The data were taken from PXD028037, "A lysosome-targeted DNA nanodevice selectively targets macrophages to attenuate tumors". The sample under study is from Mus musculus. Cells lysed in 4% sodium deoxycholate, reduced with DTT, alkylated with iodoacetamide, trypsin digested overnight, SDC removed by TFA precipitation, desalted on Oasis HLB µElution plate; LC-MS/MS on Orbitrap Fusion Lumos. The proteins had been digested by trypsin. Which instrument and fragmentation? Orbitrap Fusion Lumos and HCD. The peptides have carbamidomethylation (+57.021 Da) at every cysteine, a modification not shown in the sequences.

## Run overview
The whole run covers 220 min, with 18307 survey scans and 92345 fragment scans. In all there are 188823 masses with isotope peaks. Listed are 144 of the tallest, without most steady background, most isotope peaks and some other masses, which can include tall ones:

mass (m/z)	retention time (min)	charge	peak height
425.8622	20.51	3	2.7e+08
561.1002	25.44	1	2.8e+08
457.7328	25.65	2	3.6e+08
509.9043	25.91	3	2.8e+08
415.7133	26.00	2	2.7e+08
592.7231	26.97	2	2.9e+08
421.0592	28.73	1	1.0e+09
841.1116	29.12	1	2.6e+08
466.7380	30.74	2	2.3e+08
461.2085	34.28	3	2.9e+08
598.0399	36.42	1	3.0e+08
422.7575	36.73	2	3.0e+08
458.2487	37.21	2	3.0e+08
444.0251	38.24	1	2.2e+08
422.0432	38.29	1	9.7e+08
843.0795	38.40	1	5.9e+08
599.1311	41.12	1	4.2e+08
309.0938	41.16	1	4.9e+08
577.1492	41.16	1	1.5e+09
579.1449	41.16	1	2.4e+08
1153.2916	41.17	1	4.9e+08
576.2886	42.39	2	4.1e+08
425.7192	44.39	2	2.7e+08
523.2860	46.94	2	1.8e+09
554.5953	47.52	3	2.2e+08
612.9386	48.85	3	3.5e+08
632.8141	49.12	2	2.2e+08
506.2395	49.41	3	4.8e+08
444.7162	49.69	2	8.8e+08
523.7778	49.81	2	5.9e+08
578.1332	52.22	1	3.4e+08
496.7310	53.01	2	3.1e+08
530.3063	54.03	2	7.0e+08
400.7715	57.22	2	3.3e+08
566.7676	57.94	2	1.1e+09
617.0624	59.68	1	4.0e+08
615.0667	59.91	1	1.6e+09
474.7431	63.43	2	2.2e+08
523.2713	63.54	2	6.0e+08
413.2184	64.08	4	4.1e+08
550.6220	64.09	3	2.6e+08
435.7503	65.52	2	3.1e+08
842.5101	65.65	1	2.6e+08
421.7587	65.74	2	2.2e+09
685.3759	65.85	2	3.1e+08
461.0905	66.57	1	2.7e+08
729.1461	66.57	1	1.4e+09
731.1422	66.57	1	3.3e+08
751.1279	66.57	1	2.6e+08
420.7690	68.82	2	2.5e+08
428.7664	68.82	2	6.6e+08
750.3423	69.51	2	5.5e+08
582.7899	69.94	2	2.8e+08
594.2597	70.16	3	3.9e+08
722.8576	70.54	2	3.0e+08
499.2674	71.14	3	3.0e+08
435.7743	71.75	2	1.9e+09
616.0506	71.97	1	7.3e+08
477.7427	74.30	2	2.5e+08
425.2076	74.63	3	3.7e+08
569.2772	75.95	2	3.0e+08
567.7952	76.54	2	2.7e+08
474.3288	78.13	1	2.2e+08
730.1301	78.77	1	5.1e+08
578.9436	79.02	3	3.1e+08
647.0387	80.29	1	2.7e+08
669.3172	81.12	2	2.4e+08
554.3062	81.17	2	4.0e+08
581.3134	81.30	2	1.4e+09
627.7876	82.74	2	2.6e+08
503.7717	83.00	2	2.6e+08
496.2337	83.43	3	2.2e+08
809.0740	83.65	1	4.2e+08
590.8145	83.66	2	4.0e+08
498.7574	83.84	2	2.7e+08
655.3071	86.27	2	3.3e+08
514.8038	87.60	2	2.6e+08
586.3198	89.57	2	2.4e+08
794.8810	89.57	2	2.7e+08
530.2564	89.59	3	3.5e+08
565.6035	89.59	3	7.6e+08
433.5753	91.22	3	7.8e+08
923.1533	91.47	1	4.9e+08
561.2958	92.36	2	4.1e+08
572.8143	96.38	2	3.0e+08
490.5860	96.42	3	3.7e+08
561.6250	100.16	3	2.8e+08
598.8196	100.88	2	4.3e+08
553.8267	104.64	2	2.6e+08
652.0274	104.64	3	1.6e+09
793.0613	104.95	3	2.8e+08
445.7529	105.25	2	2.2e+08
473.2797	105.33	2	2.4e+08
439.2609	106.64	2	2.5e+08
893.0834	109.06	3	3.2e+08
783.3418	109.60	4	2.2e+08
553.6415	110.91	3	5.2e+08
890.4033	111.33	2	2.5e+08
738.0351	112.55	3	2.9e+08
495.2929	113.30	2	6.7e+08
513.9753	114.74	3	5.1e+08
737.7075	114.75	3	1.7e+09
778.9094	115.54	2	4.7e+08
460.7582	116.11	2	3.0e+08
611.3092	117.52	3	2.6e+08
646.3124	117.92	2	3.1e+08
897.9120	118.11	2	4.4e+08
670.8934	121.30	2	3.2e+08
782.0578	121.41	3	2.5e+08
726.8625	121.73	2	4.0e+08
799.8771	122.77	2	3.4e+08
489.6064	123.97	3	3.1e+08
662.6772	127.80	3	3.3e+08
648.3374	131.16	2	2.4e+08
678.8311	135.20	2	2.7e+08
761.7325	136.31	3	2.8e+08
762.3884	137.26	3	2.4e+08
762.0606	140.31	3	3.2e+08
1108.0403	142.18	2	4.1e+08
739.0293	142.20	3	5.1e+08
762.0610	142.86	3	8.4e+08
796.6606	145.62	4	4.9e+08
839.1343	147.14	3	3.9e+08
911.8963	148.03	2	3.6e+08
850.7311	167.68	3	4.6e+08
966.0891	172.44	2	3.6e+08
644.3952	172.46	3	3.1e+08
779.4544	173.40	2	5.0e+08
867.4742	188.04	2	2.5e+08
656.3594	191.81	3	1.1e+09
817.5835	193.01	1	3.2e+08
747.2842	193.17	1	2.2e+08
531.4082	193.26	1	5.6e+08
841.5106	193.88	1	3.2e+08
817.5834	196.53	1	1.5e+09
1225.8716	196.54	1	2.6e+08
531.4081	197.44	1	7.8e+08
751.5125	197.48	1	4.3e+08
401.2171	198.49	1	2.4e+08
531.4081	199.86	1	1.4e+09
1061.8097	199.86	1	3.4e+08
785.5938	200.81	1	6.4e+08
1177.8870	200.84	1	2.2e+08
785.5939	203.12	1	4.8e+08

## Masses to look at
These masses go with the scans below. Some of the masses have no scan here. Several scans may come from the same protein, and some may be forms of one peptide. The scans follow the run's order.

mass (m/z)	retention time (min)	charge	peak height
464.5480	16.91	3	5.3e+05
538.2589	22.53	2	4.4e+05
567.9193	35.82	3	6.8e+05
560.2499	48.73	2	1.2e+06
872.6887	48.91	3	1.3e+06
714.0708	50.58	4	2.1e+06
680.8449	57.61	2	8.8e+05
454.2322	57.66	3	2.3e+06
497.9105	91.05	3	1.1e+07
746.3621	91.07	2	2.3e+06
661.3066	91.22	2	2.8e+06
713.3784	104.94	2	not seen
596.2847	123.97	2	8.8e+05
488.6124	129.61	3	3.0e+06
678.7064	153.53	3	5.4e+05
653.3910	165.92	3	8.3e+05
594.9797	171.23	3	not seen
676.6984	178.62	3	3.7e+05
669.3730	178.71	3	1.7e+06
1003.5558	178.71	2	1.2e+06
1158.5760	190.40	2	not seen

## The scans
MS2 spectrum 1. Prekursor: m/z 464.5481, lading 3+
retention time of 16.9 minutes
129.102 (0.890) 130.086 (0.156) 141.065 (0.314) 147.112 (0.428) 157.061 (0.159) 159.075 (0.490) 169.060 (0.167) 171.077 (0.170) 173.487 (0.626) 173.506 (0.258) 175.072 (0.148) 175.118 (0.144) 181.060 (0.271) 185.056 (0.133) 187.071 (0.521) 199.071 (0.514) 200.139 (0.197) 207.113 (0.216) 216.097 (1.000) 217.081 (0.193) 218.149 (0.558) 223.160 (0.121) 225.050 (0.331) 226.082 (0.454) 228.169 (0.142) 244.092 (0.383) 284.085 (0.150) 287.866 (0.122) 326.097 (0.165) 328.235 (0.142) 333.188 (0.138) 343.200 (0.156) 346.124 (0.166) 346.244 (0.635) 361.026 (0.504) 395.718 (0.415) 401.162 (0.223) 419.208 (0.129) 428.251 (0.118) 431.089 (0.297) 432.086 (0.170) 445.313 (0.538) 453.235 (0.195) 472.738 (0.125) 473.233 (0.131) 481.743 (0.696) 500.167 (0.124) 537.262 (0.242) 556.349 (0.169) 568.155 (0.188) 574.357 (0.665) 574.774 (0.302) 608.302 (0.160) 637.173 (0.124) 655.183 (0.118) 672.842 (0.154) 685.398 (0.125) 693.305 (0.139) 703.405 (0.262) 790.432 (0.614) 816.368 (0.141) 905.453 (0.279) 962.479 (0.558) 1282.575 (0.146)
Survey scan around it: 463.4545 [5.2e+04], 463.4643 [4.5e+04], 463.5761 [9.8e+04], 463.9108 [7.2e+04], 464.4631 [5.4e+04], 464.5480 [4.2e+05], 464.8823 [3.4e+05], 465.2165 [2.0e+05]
Annotation:
m/z 147.112: y1 +K
m/z 218.149: y2 +A
m/z 346.244: y3 +K
m/z 445.313: y4 +V
m/z 223.160: y4++
m/z 574.357: y5 +E
m/z 703.405: y6 +E
m/z 790.432: y7 +S
m/z 395.718: y7++
m/z 905.453: y8 +D
m/z 453.235: y8++
m/z 962.479: y9 +G
m/z 481.743: y9++
m/z 574.774: y11++ +GE
m/z 244.092: b2 +NE
m/z 129.102: y1-H2O
m/z 130.086: y1-NH3
m/z 200.139: y2-H2O
m/z 328.235: y3-H2O
m/z 556.349: y5-H2O
m/z 685.398: y6-H2O
m/z 343.200: y6-H2O++
m/z 472.738: y9-H2O++
m/z 473.233: y9-NH3++
m/z 537.262: y10-H2O++
m/z 226.082: b2-H2O
m/z 284.085: b3-NH3
m/z 216.097: a2
m/z 159.075: internal-EG-CO
m/z 169.060: internal-EG-H2O
m/z 187.071: internal-EG
m/z 199.071: internal-SE-H2O
m/z 217.081: internal-SE
m/z 228.169: internal-VK
m/z 346.124: internal-SEE
m/z 428.251: internal-EVKA
Possible sequences: {"NEGEGDSEEVKAK": "99%"}
From: CAAX prenyl protease 1 homolog (Zmpste24, Q80W54)

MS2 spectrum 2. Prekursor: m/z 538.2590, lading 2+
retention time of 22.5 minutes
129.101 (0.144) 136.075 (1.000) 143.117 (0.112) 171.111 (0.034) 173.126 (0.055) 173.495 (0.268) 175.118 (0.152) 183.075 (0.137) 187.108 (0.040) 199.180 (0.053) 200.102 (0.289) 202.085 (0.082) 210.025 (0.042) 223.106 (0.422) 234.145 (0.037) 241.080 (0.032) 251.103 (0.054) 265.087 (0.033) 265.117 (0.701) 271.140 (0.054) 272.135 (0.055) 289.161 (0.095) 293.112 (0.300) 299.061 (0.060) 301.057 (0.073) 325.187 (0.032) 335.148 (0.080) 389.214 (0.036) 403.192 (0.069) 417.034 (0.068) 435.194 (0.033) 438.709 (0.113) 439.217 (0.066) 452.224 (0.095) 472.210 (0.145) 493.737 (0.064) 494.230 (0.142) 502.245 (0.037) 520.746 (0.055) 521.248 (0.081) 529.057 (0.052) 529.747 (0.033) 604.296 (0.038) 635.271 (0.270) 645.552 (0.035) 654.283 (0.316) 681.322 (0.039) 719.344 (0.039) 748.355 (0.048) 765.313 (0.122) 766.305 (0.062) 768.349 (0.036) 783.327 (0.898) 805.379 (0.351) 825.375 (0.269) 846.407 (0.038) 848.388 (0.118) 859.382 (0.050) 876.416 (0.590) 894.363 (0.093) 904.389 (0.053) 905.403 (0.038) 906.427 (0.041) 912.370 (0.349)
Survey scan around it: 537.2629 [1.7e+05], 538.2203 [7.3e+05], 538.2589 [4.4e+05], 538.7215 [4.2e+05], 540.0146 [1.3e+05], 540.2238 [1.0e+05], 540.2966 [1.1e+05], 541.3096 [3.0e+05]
Annotation:
m/z 175.118: y1 +R
m/z 335.148: y2 +C
m/z 472.210: y3 +H
m/z 635.271: y4 +Y
m/z 748.355: y5 +L
m/z 805.379: y6 +G
m/z 403.192: y6++
m/z 876.416: y7 +A
m/z 438.709: y7++
m/z 200.102: b2 +AQ
m/z 271.140: b3 +A
m/z 859.382: y7-NH3
m/z 494.230: y8-NH3++
m/z 183.075: b2-NH3
m/z 529.747: parent-NH3++
m/z 136.075: immonium Y
Possible sequences: {"AQAGLYHCR": "99%"}
From: Sialoadhesin (Siglec1, Q62230)
Further peaks fit a co-eluting peptide: YEEDSYNR [z=2] - y2 289.161, b2 293.112, y3 452.224, y5 654.283, y6 783.327, y7 912.370

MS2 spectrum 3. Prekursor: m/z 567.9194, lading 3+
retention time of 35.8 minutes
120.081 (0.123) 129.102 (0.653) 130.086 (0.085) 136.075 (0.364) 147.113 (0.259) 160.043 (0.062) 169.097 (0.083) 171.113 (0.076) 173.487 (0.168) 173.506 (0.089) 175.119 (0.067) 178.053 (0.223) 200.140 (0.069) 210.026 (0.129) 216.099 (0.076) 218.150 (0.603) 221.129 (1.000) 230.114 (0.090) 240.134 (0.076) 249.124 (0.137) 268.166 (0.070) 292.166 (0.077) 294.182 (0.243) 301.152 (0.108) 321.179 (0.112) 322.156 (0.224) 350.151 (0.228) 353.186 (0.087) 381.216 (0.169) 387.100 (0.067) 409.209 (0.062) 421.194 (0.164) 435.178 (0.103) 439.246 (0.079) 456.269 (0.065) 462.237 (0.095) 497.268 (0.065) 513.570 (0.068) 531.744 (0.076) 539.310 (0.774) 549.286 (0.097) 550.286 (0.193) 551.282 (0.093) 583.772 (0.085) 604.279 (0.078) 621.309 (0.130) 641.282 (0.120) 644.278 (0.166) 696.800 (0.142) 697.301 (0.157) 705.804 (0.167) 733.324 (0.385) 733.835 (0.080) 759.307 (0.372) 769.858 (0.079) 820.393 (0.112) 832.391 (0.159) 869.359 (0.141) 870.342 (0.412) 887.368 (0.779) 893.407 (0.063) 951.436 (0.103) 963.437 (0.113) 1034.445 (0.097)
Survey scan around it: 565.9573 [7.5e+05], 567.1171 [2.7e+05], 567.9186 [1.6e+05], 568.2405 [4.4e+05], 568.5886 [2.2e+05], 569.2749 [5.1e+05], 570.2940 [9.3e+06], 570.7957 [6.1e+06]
Annotation:
m/z 147.113: y1 +K
m/z 462.237: y3 +WE
m/z 353.186: y5++ +DK
m/z 820.393: y6 +D
m/z 951.436: y7 +M
m/z 583.772: y9++ +SQ
m/z 641.282: y10++ +N(deam)
m/z 705.804: y11++ +E
m/z 769.858: y12++ +K
m/z 513.570: y12+++
m/z 292.166: b2 +YK
m/z 130.086: y1-NH3
m/z 531.744: y8-NH3++
m/z 696.800: y11-H2O++
m/z 697.301: y11-NH3++
m/z 733.324: b6-H2O
m/z 136.075: immonium Y
Possible sequences: {"YKEN(deam)SQMDDKWEK": "80%", "YKENSQ(deam)MDDKWEK": "15%"}
From: Vacuolar protein sorting-associated protein 35 (Vps35, Q9EQH3)

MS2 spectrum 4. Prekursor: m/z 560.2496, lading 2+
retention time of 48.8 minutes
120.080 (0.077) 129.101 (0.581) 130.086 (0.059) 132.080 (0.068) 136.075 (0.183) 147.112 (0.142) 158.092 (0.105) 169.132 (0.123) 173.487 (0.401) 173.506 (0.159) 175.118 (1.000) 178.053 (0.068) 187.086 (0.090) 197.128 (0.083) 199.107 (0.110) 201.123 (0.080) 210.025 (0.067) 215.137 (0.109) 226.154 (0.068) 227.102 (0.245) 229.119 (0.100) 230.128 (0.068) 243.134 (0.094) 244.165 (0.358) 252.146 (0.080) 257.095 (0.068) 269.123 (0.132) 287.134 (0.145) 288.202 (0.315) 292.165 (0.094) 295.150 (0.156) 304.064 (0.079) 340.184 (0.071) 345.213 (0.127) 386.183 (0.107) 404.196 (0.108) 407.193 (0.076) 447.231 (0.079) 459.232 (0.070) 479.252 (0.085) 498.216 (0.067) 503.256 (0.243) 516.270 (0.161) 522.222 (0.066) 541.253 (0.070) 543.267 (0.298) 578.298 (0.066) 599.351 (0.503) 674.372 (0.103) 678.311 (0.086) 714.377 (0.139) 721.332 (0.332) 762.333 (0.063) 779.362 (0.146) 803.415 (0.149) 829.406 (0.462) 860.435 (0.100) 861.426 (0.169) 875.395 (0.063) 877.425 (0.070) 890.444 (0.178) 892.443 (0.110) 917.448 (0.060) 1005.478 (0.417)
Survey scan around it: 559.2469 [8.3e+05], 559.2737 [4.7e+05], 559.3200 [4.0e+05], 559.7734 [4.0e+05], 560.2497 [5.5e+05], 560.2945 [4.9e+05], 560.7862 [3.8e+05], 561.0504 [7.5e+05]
Annotation: nothing assigned
Possible sequences: none found

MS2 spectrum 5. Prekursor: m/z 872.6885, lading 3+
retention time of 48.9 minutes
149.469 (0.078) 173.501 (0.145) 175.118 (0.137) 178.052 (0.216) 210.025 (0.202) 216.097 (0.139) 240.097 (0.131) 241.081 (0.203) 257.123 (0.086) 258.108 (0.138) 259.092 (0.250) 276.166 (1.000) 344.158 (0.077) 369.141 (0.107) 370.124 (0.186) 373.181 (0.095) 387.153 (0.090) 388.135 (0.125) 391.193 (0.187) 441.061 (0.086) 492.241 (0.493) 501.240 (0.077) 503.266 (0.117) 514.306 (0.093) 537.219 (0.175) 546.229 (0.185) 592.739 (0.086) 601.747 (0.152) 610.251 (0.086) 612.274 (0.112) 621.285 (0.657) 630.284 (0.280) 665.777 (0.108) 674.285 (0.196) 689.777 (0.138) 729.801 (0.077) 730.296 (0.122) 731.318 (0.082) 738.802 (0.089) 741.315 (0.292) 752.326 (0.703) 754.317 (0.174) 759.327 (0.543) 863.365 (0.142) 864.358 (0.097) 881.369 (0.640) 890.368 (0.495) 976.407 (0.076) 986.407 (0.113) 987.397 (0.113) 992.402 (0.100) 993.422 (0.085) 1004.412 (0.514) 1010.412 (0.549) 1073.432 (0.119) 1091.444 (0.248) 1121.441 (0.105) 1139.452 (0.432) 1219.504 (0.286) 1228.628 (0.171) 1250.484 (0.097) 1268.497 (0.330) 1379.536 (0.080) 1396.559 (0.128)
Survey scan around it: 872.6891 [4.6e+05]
Annotation:
m/z 175.118: y1 +R
m/z 276.166: y2 +T
m/z 391.193: y3 +D
m/z 492.241: y4 +T
m/z 621.285: y5 +E
m/z 752.326: y6 +M
m/z 881.369: y7 +E
m/z 1010.412: y8 +E
m/z 1139.452: y9 +E
m/z 1268.497: y10 +E
m/z 1396.559: y11 +Q
m/z 373.181: b3 +ESR
m/z 501.240: b4 +Q
m/z 630.284: b5 +E
m/z 759.327: b6 +E
m/z 890.368: b7 +M
m/z 1004.412: b8 +N
m/z 1091.444: b9 +S
m/z 546.229: b9++
m/z 1219.504: b10 +Q
m/z 610.251: b10++
m/z 674.285: b11++ +Q
m/z 738.802: b12++ +E
m/z 863.365: y7-H2O
m/z 992.402: y8-H2O
m/z 1121.441: y9-H2O
m/z 1250.484: y10-H2O
m/z 1379.536: y11-NH3
m/z 689.777: y11-H2O++
m/z 612.274: b5-H2O
m/z 741.315: b6-H2O
m/z 986.407: b8-H2O
m/z 1073.432: b9-H2O
m/z 537.219: b9-H2O++
m/z 601.747: b10-NH3++
m/z 665.777: b11-NH3++
m/z 729.801: b12-H2O++
m/z 730.296: b12-NH3++
m/z 216.097: internal-SQ
m/z 240.097: internal-QE-H2O
m/z 241.081: internal-EE-H2O
m/z 257.123: internal-QQ
m/z 258.108: internal-QE
m/z 259.092: internal-EE
m/z 344.158: internal-SQQ
m/z 369.141: internal-QEE-H2O
m/z 370.124: internal-EEE-H2O
m/z 387.153: internal-QEE
m/z 388.135: internal-EEE
Possible sequences: {"ESRQEEMNSQQEEEEMETDTR as its M+1 isotope": "90%"}
From: Splicing factor 3B subunit 2 (Sf3b2, Q3UJB0)

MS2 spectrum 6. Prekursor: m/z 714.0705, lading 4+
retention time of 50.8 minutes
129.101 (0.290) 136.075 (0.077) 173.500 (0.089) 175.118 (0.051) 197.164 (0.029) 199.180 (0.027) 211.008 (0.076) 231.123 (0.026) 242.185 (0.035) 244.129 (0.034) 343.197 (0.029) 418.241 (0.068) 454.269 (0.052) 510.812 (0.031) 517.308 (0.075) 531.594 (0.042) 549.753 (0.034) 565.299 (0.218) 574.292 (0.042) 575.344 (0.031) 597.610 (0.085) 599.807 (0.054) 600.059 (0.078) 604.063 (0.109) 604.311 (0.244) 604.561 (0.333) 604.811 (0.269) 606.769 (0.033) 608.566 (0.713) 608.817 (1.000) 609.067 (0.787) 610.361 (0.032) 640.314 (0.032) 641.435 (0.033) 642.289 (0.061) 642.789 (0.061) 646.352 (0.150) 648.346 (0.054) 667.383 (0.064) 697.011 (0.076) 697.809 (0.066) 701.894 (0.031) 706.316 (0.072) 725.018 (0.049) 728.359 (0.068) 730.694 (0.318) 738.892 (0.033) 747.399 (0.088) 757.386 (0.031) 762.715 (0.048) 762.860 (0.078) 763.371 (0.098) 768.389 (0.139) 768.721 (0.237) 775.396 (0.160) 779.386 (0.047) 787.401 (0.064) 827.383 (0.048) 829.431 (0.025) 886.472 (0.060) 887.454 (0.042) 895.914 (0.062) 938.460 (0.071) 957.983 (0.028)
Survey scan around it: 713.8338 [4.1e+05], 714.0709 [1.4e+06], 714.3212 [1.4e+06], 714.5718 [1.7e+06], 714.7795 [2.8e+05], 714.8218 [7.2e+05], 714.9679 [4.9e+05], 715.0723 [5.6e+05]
Annotation: nothing assigned
Possible sequences: no peptide assigned

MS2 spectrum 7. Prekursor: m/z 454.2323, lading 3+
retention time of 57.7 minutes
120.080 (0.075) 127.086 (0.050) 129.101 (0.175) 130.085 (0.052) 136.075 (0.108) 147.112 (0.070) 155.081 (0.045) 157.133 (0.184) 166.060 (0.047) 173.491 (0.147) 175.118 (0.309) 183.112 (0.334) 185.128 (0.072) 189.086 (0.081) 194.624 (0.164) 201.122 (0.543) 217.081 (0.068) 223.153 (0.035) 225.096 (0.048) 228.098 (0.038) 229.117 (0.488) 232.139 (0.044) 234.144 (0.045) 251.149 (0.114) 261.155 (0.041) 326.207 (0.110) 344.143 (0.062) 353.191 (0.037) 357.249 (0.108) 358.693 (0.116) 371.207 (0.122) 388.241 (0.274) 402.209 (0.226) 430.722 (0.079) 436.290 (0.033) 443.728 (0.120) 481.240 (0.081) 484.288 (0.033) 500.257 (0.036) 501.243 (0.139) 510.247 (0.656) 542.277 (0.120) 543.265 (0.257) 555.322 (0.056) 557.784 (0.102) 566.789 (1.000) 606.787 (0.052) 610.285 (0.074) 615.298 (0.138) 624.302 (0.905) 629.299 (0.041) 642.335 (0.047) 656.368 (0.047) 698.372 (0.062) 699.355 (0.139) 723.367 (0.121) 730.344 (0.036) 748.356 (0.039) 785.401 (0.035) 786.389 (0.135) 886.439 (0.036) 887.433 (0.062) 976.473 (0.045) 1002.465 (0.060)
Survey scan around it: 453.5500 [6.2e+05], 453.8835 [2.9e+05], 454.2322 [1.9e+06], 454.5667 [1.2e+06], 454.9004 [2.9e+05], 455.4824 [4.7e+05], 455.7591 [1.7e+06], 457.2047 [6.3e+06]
Annotation:
m/z 175.118: y1 +R
m/z 388.241: y3 +GR
m/z 194.624: y3++
m/z 358.693: y7++
m/z 402.209: y8++ +S
m/z 510.247: y10++ +DT
m/z 566.789: y11++ +L
m/z 624.302: y12++ +D
m/z 229.117: b2 +LD
m/z 542.277: y5-H2O
m/z 543.265: y5-NH3
m/z 642.335: y6-NH3
m/z 698.372: y7-H2O
m/z 699.355: y7-NH3
m/z 785.401: y8-H2O
m/z 786.389: y8-NH3
m/z 886.439: y9-H2O
m/z 887.433: y9-NH3
m/z 443.728: y9-H2O++
m/z 1002.465: y10-NH3
m/z 501.243: y10-H2O++
m/z 557.784: y11-H2O++
m/z 615.298: y12-H2O++
m/z 201.122: a2
m/z 189.086: internal-TS
m/z 217.081: internal-DT
m/z 344.143: internal-DLD
Possible sequences: {"LDLDTSGVGDGRR": "99%"}
From: Sialoadhesin (Siglec1, Q62230)

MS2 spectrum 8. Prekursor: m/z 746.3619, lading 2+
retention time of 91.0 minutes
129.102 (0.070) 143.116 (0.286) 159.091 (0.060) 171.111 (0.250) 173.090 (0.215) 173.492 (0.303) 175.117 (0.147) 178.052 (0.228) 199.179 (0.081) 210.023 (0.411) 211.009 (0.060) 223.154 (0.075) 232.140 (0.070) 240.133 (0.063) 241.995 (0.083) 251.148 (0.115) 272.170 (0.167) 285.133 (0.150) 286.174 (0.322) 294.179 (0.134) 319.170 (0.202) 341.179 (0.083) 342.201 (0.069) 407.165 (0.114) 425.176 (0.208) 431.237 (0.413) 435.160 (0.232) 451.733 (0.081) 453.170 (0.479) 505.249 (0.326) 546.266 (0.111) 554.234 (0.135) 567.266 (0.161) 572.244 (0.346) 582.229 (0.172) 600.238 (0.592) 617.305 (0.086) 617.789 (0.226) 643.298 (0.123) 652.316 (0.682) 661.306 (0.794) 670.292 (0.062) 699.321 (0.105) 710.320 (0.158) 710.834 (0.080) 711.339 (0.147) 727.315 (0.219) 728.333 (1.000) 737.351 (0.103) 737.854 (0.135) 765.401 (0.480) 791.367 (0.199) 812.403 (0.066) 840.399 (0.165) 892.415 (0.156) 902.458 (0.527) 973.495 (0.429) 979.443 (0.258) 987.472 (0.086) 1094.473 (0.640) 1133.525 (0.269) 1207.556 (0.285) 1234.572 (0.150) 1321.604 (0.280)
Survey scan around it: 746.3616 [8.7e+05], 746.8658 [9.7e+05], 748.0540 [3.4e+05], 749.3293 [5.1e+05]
Annotation:
m/z 175.117: y1 +R
m/z 232.140: y2 +G
m/z 319.170: y3 +S
m/z 505.249: y4 +W
m/z 652.316: y5 +F
m/z 765.401: y6 +L
m/z 902.458: y7 +H
m/z 451.733: y7++
m/z 973.495: y8 +A
m/z 1133.525: y9 +C
m/z 567.266: y9++
m/z 1234.572: y10 +T
m/z 617.789: y10++
m/z 1321.604: y11 +S
m/z 661.306: y11++
m/z 710.834: y12++ +V
m/z 171.111: b2 +AV
m/z 727.315: b7
m/z 840.399: b8 +L
m/z 987.472: b9 +F
m/z 240.133: b3-H2O
m/z 341.179: b4-H2O
m/z 572.244: b6-H2O
m/z 143.116: a2
m/z 699.321: a7
m/z 812.403: a8
m/z 737.351: parent-H2O++
m/z 223.154: internal-HL-CO
m/z 251.148: internal-HL
m/z 159.091: immonium W
m/z 737.854: parent-H2O++ isotope
Possible sequences: {"AVSTCAHLFWSGR": "99%"}
From: Vacuolar protein sorting-associated protein 35 (Vps35, Q9EQH3)

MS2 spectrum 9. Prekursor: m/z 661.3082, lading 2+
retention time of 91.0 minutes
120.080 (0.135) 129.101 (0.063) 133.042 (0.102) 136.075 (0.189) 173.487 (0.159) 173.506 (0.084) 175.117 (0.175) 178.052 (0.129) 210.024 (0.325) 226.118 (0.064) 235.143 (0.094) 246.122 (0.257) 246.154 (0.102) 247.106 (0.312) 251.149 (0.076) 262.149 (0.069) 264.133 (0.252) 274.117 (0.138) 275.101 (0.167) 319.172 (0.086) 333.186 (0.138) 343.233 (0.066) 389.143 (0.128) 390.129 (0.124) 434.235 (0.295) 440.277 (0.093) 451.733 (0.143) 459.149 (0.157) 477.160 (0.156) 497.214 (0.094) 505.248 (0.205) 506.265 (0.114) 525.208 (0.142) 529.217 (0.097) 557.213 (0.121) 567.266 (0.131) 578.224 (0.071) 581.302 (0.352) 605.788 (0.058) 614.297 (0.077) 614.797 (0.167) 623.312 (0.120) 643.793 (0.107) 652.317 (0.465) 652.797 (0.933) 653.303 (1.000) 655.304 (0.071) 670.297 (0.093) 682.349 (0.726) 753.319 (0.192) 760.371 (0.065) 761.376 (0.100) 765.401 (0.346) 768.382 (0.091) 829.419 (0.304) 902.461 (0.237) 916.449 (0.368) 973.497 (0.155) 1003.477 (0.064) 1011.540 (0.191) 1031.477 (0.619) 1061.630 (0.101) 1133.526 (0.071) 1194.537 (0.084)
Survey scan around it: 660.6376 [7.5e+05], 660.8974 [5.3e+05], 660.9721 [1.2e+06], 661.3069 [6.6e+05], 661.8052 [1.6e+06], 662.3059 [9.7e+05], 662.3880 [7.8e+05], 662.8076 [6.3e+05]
Against scan 8, this peptide measures about 170.11 Da lighter. Recurring here: scan 8's y4, y5, y6, y7, y7++, y8, y9 and y9++. Moved by the same mass: scan 8's b7 to 557.213 (b5 here), b8 to 670.297 (b6 here).
Annotation:
m/z 175.117: y1 +R
m/z 319.172: y3 +SG
m/z 505.248: y4 +W
m/z 652.317: y5 +F
m/z 765.401: y6 +L
m/z 902.461: y7 +H
m/z 451.733: y7++
m/z 973.497: y8 +A
m/z 1133.526: y9 +C
m/z 567.266: y9++
m/z 557.213: b5
m/z 670.297: b6 +L
m/z 529.217: a5
m/z 652.797: parent-NH3++
m/z 120.080: immonium F
m/z 133.042: immonium C(cam)
m/z 653.303: parent-NH3++ isotope
Possible sequences: {"STCAHLFWSGR": "99%"}
From: Vacuolar protein sorting-associated protein 35 (Vps35, Q9EQH3)

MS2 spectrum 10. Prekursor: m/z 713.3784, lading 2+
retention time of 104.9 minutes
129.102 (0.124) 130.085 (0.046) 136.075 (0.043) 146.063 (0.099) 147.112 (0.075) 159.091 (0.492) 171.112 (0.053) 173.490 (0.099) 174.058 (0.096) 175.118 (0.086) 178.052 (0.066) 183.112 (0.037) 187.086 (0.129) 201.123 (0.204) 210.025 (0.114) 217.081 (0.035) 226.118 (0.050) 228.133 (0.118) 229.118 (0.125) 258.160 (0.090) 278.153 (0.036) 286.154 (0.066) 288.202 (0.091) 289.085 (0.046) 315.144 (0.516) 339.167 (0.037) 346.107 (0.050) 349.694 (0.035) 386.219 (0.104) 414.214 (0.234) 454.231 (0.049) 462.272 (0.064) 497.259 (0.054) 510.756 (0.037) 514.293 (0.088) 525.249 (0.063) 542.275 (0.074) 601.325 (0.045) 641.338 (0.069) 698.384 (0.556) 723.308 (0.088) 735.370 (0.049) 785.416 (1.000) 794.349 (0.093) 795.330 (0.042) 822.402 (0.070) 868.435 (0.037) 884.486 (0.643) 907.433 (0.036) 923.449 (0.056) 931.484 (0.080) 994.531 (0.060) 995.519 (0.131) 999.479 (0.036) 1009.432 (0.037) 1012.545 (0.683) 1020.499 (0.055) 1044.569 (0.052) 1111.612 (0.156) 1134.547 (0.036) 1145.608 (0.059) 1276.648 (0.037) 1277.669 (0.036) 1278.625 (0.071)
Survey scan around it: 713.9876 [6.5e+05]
Annotation:
m/z 175.118: y1 +R
m/z 288.202: y2 +L
m/z 514.293: y4 +PE
m/z 601.325: y5 +S
m/z 698.384: y6 +P
m/z 349.694: y6++
m/z 785.416: y7 +S
m/z 884.486: y8 +V
m/z 1012.545: y9 +Q
m/z 1111.612: y10 +V
m/z 315.144: b3 +GAW
m/z 414.214: b4 +V
m/z 542.275: b5 +Q
m/z 641.338: b6 +V
m/z 994.531: y9-H2O
m/z 995.519: y9-NH3
m/z 525.249: b5-NH3
m/z 386.219: a4
m/z 228.133: internal-VQ
m/z 258.160: internal-WV-CO
m/z 286.154: internal-WV
m/z 159.091: immonium W
Possible sequences: {"GAWVQVSPSPELR": "99%"}
From: Sialoadhesin (Siglec1, Q62230)

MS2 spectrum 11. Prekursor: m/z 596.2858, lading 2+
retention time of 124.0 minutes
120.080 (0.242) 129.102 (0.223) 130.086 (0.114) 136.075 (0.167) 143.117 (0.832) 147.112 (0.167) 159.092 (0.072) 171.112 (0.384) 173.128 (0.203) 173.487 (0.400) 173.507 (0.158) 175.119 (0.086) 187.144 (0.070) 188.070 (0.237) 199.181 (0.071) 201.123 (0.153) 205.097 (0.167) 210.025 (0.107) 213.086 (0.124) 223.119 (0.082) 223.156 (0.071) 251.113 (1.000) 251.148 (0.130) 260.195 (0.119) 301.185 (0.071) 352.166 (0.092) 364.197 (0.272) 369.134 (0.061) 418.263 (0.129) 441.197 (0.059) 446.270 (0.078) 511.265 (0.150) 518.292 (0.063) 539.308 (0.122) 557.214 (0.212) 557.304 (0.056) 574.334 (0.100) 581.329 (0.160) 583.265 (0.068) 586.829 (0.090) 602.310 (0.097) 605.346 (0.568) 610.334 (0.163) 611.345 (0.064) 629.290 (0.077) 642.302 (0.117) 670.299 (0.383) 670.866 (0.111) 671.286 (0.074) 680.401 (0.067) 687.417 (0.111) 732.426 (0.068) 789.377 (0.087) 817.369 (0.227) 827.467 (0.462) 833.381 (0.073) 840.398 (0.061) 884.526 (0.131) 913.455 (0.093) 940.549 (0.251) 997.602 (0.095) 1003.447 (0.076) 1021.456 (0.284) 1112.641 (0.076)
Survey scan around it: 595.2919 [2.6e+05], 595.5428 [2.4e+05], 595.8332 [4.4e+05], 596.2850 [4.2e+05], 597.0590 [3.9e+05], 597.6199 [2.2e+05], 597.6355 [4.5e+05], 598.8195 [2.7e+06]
Against scan 8, this peptide measures about 300.15 Da lighter. Recurring here: that scan's b2 and b8. Shifted by that mass: that scan's y4 to 205.097 (y1 here), y5 to 352.166 (y2 here), y7 to 602.310 (y4 here), y9 to 833.381 (y6 here), y11 to 1021.456 (y8 here).
Annotation:
m/z 205.097: y1 +W
m/z 352.166: y2 +F
m/z 602.310: y4 +HL
m/z 833.381: y6 +CA
m/z 1021.456: y8 +ST
m/z 171.112: b2 +AV
m/z 840.398: b8
m/z 1003.447: y8-H2O
m/z 143.117: a2
m/z 369.134: internal-CAH
m/z 120.080: immonium F
m/z 159.092: immonium W
Possible sequences: {"AVSTCAHLFW": "75%"}
From: Vacuolar protein sorting-associated protein 35 (Vps35, Q9EQH3), if the peptide is right

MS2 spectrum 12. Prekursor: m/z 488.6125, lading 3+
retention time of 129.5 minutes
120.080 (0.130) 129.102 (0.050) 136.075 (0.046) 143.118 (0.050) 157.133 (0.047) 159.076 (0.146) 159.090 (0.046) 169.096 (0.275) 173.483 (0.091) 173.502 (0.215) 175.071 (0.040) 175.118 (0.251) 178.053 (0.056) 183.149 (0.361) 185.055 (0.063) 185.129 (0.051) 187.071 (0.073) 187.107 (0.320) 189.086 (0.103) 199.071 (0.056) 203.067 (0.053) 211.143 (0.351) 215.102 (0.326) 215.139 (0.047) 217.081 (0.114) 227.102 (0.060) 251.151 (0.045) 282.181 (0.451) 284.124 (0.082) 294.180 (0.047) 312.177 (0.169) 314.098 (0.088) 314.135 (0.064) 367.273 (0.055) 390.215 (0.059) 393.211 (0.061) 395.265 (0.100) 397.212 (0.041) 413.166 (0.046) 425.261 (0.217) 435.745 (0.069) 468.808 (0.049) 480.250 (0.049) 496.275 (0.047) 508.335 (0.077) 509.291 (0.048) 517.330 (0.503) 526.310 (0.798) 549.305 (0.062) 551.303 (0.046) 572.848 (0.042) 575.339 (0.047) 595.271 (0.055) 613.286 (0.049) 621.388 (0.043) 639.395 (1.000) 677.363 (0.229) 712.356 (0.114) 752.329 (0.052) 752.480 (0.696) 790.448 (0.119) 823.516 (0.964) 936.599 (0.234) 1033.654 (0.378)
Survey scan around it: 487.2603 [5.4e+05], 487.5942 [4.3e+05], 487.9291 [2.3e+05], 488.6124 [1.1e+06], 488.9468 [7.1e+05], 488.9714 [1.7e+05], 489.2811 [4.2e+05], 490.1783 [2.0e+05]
Annotation:
m/z 175.118: y1 +R
m/z 312.177: y2 +H
m/z 425.261: y3 +L
m/z 526.310: y4 +T
m/z 639.395: y5 +L
m/z 752.480: y6 +I
m/z 823.516: y7 +A
m/z 936.599: y8 +L
m/z 468.808: y8++
m/z 1033.654: y9 +P
m/z 517.330: y9++
m/z 215.102: b2 +VD
m/z 712.356: b7
m/z 621.388: y5-H2O
m/z 572.848: y10-H2O++
m/z 284.124: b3-H2O
m/z 413.166: b4-H2O
m/z 187.107: a2
m/z 157.133: internal-LA-CO
m/z 175.071: internal-DS-CO
m/z 183.149: internal-PL-CO
m/z 185.055: internal-DS-H2O
m/z 185.129: internal-LA
m/z 189.086: internal-SE-CO
m/z 199.071: internal-SE-H2O
m/z 203.067: internal-DS
m/z 211.143: internal-PL
m/z 215.139: internal-LT
m/z 217.081: internal-SE
m/z 227.102: internal-EP
m/z 251.151: internal-LH
m/z 282.181: internal-PLA
m/z 314.135: internal-SEP
m/z 395.265: internal-PLAI
Possible sequences: {"VDSEPLAILTLHR": "99%"}
From: Sialoadhesin (Siglec1, Q62230)

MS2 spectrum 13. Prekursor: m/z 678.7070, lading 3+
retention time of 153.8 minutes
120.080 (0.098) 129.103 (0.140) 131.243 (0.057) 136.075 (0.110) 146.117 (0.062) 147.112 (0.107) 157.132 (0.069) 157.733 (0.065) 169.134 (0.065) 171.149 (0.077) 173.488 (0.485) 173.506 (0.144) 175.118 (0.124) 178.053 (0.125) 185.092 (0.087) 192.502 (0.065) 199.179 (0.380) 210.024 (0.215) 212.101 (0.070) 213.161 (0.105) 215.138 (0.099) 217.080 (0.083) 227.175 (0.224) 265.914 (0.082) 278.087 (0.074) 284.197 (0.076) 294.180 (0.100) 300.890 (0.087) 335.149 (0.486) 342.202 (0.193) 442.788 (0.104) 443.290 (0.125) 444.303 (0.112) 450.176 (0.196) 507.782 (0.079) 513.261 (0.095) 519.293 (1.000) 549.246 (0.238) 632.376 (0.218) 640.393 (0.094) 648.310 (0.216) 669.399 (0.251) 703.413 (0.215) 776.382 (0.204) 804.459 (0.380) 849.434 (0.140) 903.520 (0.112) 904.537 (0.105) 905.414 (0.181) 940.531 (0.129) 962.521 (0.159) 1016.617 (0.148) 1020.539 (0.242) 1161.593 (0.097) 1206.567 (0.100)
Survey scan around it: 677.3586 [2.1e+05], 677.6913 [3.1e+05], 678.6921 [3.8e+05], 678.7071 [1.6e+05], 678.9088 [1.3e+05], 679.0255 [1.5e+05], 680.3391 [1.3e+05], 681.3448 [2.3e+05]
Annotation:
m/z 175.118: y1 +R
m/z 335.149: y2 +C
m/z 450.176: y3 +N(deam)
m/z 549.246: y4 +V
m/z 648.310: y5 +V
m/z 776.382: y6 +Q
m/z 905.414: y7 +E
m/z 632.376: b5
m/z 903.520: b8 +LTG
m/z 1016.617: b9 +I
m/z 217.080: y3-NH3++
m/z 284.197: internal-GIL
m/z 136.075: immonium Y
Possible sequences: {"YKQIVLTGILEQVVN(deam)CR": "98%"}
From: Vacuolar protein sorting-associated protein 35 (Vps35, Q9EQH3)

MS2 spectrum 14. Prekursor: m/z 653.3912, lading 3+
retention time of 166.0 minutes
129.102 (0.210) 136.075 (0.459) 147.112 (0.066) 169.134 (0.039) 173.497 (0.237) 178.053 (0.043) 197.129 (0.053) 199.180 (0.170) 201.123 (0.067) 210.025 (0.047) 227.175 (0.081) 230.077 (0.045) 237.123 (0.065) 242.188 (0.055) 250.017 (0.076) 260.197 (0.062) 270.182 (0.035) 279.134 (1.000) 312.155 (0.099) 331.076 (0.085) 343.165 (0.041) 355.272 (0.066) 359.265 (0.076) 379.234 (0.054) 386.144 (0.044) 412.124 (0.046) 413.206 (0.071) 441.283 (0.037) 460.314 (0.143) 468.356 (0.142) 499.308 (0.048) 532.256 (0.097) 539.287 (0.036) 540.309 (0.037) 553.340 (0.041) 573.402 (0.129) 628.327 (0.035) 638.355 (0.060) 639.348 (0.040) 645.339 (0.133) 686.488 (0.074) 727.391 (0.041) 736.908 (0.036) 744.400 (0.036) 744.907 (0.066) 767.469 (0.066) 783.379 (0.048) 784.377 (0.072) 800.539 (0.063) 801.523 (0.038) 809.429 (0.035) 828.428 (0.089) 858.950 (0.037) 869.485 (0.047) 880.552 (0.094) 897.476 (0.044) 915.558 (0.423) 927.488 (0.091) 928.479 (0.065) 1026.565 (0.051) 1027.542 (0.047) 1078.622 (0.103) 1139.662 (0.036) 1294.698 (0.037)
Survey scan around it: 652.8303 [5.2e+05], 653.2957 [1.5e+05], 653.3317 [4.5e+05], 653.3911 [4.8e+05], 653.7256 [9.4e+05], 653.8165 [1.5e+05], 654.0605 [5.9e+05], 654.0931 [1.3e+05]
Annotation:
m/z 147.112: y1 +K
m/z 260.197: y2 +L
m/z 359.265: y3 +V
m/z 460.314: y4 +T
m/z 573.402: y5 +L
m/z 686.488: y6 +I
m/z 800.539: y7 +N
m/z 915.558: y8 +N(deam)
m/z 1078.622: y9 +Y
m/z 1294.698: y11 +DT
m/z 227.175: b2 +LL
m/z 355.272: b3 +K
m/z 468.356: b4 +I
m/z 880.552: b8
m/z 129.102: y1-H2O
m/z 242.188: y2-H2O
m/z 736.908: y13-H2O++
m/z 169.134: b3-H2O++
m/z 628.327: b11-NH3++
m/z 199.180: a2
m/z 312.155: internal-PVD
m/z 413.206: internal-PVDT
m/z 136.075: immonium Y
Possible sequences: {"LLKIPVDTYN(deam)NILTVLK": "65%", "LLKIPVDTYNN(deam)ILTVLK": "35%"}
From: Vacuolar protein sorting-associated protein 35 (Vps35, Q9EQH3)

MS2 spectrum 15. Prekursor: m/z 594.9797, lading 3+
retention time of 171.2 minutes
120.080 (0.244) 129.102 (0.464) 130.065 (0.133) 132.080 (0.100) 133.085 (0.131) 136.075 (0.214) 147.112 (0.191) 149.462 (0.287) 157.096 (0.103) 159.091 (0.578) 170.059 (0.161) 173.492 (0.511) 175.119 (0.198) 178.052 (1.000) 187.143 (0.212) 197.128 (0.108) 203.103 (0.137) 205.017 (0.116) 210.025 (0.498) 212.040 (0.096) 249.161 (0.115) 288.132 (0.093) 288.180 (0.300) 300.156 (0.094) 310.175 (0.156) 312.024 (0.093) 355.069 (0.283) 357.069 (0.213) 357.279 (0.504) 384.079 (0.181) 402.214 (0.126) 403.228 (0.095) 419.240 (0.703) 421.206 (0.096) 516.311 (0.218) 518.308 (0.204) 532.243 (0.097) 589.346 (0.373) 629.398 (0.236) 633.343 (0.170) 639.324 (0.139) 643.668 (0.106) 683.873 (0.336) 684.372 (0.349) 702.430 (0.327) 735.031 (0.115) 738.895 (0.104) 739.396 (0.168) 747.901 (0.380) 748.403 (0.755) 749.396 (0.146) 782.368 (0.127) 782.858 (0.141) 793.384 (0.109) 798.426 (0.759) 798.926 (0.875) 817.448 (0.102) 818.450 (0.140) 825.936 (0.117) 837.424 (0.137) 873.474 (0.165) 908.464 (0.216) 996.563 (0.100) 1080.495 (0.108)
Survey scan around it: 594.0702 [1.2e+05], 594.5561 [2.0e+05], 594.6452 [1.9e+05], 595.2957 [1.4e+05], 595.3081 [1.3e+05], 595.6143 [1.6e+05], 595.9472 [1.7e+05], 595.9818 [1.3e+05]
Annotation: nothing assigned
Possible sequences: no peptide assigned

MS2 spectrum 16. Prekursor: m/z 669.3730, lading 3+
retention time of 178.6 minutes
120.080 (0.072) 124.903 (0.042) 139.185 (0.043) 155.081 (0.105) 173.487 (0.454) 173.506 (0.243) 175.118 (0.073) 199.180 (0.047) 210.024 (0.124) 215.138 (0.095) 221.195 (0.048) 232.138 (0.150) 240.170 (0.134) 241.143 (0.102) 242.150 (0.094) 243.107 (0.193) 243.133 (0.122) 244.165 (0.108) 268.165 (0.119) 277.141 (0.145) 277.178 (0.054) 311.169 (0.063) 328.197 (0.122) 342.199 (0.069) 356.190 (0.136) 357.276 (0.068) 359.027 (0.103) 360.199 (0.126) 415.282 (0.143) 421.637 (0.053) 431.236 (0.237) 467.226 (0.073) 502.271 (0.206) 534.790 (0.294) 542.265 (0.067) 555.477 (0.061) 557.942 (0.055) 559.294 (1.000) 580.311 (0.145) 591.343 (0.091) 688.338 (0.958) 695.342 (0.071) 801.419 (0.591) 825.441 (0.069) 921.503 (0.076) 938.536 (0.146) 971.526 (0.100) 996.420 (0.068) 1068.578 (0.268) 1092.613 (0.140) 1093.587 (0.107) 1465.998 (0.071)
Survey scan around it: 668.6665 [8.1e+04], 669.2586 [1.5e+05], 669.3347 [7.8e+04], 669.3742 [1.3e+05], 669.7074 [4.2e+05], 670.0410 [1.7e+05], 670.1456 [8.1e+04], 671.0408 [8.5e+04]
Annotation:
m/z 175.118: y1 +R
m/z 232.138: y2 +G
m/z 360.199: y3 +Q
m/z 431.236: y4 +A
m/z 502.271: y5 +A
m/z 559.294: y6 +G
m/z 688.338: y7 +E
m/z 801.419: y8 +I
m/z 971.526: y10 +GI
m/z 1068.578: y11 +P
m/z 534.790: y11++
m/z 591.343: y12++ +L
m/z 243.107: b3 +GAN
m/z 356.190: b4 +I
m/z 825.441: b8
m/z 938.536: b9 +L
m/z 1092.613: b11 +PG
m/z 542.265: y6-NH3
m/z 467.226: b5-NH3
m/z 580.311: b6-NH3
m/z 921.503: b9-NH3
m/z 328.197: a4
m/z 155.081: internal-PG
m/z 215.138: internal-IE-CO
m/z 242.150: internal-IQ
m/z 243.133: internal-IE
m/z 268.165: internal-LPG
m/z 342.199: internal-LLD
Possible sequences: {"GANIQLLDLPGIIEGAAQGR": "99%"}
From: Developmentally-regulated GTP-binding protein 2 (Drg2, Q9QXB9)

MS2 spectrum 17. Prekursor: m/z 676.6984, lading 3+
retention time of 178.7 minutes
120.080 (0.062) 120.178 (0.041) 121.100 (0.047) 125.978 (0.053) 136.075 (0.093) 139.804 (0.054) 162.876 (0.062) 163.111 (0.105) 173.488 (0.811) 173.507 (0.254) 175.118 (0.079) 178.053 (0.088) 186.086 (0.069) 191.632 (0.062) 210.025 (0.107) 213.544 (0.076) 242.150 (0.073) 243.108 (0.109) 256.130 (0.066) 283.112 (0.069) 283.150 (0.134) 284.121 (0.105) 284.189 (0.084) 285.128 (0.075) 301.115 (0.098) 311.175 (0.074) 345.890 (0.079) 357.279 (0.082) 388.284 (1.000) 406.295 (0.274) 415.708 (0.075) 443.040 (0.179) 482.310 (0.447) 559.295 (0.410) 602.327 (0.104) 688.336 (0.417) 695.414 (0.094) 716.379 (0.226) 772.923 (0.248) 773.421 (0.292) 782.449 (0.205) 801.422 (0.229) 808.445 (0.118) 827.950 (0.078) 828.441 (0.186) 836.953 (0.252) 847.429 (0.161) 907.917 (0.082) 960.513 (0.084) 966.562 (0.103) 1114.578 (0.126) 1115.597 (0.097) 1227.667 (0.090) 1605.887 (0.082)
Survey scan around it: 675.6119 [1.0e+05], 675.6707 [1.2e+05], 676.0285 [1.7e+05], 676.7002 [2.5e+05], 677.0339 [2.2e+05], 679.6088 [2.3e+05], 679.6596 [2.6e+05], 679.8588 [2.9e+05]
Relative to scan 16, this peptide measures about 21.98 Da heavier. Recurring here: that scan's b3, y1, y6, y7 and y8. Moved by the same mass: that scan's b8 to 847.429, b9 to 960.513, b11 to 1114.578.
Annotation:
m/z 175.118: y1 +R
m/z 559.295: y6
m/z 688.336: y7 +E
m/z 801.422: y8 +I
m/z 716.379: y14++
m/z 772.923: y15++ +L
m/z 836.953: y16++ +Q
m/z 243.108: b3 +GAN
m/z 847.429: b8
m/z 960.513: b9 +L
m/z 1114.578: b11 +PG
m/z 1227.667: b12 +I
m/z 827.950: y16-H2O++
m/z 828.441: y16-NH3++
m/z 773.421: y15++ isotope
Possible sequences: {"GANIQLLDLPGIIEGAAQGR + a sodium ion in place of a proton (+21.982 Da) (site open)": "90%"}
From: Developmentally-regulated GTP-binding protein 2 (Drg2, Q9QXB9)

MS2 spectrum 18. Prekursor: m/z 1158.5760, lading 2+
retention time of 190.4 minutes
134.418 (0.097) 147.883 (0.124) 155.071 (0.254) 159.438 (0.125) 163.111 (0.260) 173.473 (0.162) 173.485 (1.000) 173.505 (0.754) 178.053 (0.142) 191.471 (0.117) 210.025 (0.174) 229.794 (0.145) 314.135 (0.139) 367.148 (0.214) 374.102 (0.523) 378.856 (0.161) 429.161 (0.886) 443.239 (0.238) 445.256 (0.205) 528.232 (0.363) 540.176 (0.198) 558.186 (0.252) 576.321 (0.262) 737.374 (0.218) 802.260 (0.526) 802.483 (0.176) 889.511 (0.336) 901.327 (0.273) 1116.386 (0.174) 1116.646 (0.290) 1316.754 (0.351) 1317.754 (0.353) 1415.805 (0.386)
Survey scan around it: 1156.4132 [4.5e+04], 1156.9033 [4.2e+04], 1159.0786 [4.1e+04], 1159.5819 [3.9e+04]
Annotation:
m/z 576.321: y5
m/z 802.483: y7 +LI
m/z 889.511: y8 +S
m/z 1116.646: y10 +QV
m/z 1316.754: y12 +SL
m/z 1415.805: y13 +V
m/z 374.102: b3 +(pyro)-QDM(ox)
m/z 558.186: b5 +PS
m/z 802.260: b7 +ED
m/z 901.327: b8 +V
m/z 445.256: y4-NH3
m/z 540.176: b5-H2O
m/z 314.135: internal-PSE
m/z 429.161: internal-PSED
m/z 528.232: internal-PSEDV
m/z 1317.754: y12 isotope
Possible sequences: {"(pyro)-QDM(ox)PSEDVVSLQVSLINLAMK": "90%"}
From: Vacuolar protein sorting-associated protein 35 (Vps35, Q9EQH3)

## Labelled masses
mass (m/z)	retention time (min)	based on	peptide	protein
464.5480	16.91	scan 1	NEGEGDSEEVKAK	Zmpste24
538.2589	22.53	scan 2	AQAGLYHCR	Siglec1
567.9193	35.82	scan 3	YKEN(deam)SQMDDKWEK (site uncertain)	Vps35
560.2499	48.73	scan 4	no label	-
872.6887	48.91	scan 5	ESRQEEMNSQQEEEEMETDTR as its M+1 isotope	Sf3b2
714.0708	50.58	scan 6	no label	-
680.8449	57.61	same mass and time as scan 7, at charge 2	LDLDTSGVGDGRR	Siglec1
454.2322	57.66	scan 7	LDLDTSGVGDGRR	Siglec1
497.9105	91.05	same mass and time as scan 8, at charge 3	AVSTCAHLFWSGR	Vps35
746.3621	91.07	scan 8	AVSTCAHLFWSGR	Vps35
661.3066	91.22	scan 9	STCAHLFWSGR	Vps35
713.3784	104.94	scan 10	GAWVQVSPSPELR	Siglec1
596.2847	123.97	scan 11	AVSTCAHLFW (uncertain)	Vps35, if the peptide is right
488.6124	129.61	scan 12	VDSEPLAILTLHR	Siglec1
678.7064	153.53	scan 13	YKQIVLTGILEQVVN(deam)CR	Vps35
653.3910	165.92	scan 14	LLKIPVDTYN(deam)NILTVLK (site uncertain)	Vps35
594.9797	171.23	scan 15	no label	-
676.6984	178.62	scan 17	GANIQLLDLPGIIEGAAQGR and a sodium ion in place of a proton (+21.982 Da), position not fixed by the fragments	Drg2
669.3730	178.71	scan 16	GANIQLLDLPGIIEGAAQGR	Drg2
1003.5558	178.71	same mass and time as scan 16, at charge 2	GANIQLLDLPGIIEGAAQGR	Drg2
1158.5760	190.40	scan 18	(pyro)-QDM(ox)PSEDVVSLQVSLINLAMK	Vps35

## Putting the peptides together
- Scans 2, 7, 10 and 12: 4 peptides of Sialoadhesin (Siglec1, Q62230). These scans cover residues 608-620, 891-903, 1502-1510 and 1554-1566 of its 1695 residues.
- Scans 3, 8, 9, 13, 14 and 18: 6 peptides of Vacuolar protein sorting-associated protein 35 (Vps35, Q9EQH3). These scans cover residues 238-254, 340-360, 401-417, 543-555 and 669-681 of its 796 residues. Scan 11 may belong here too.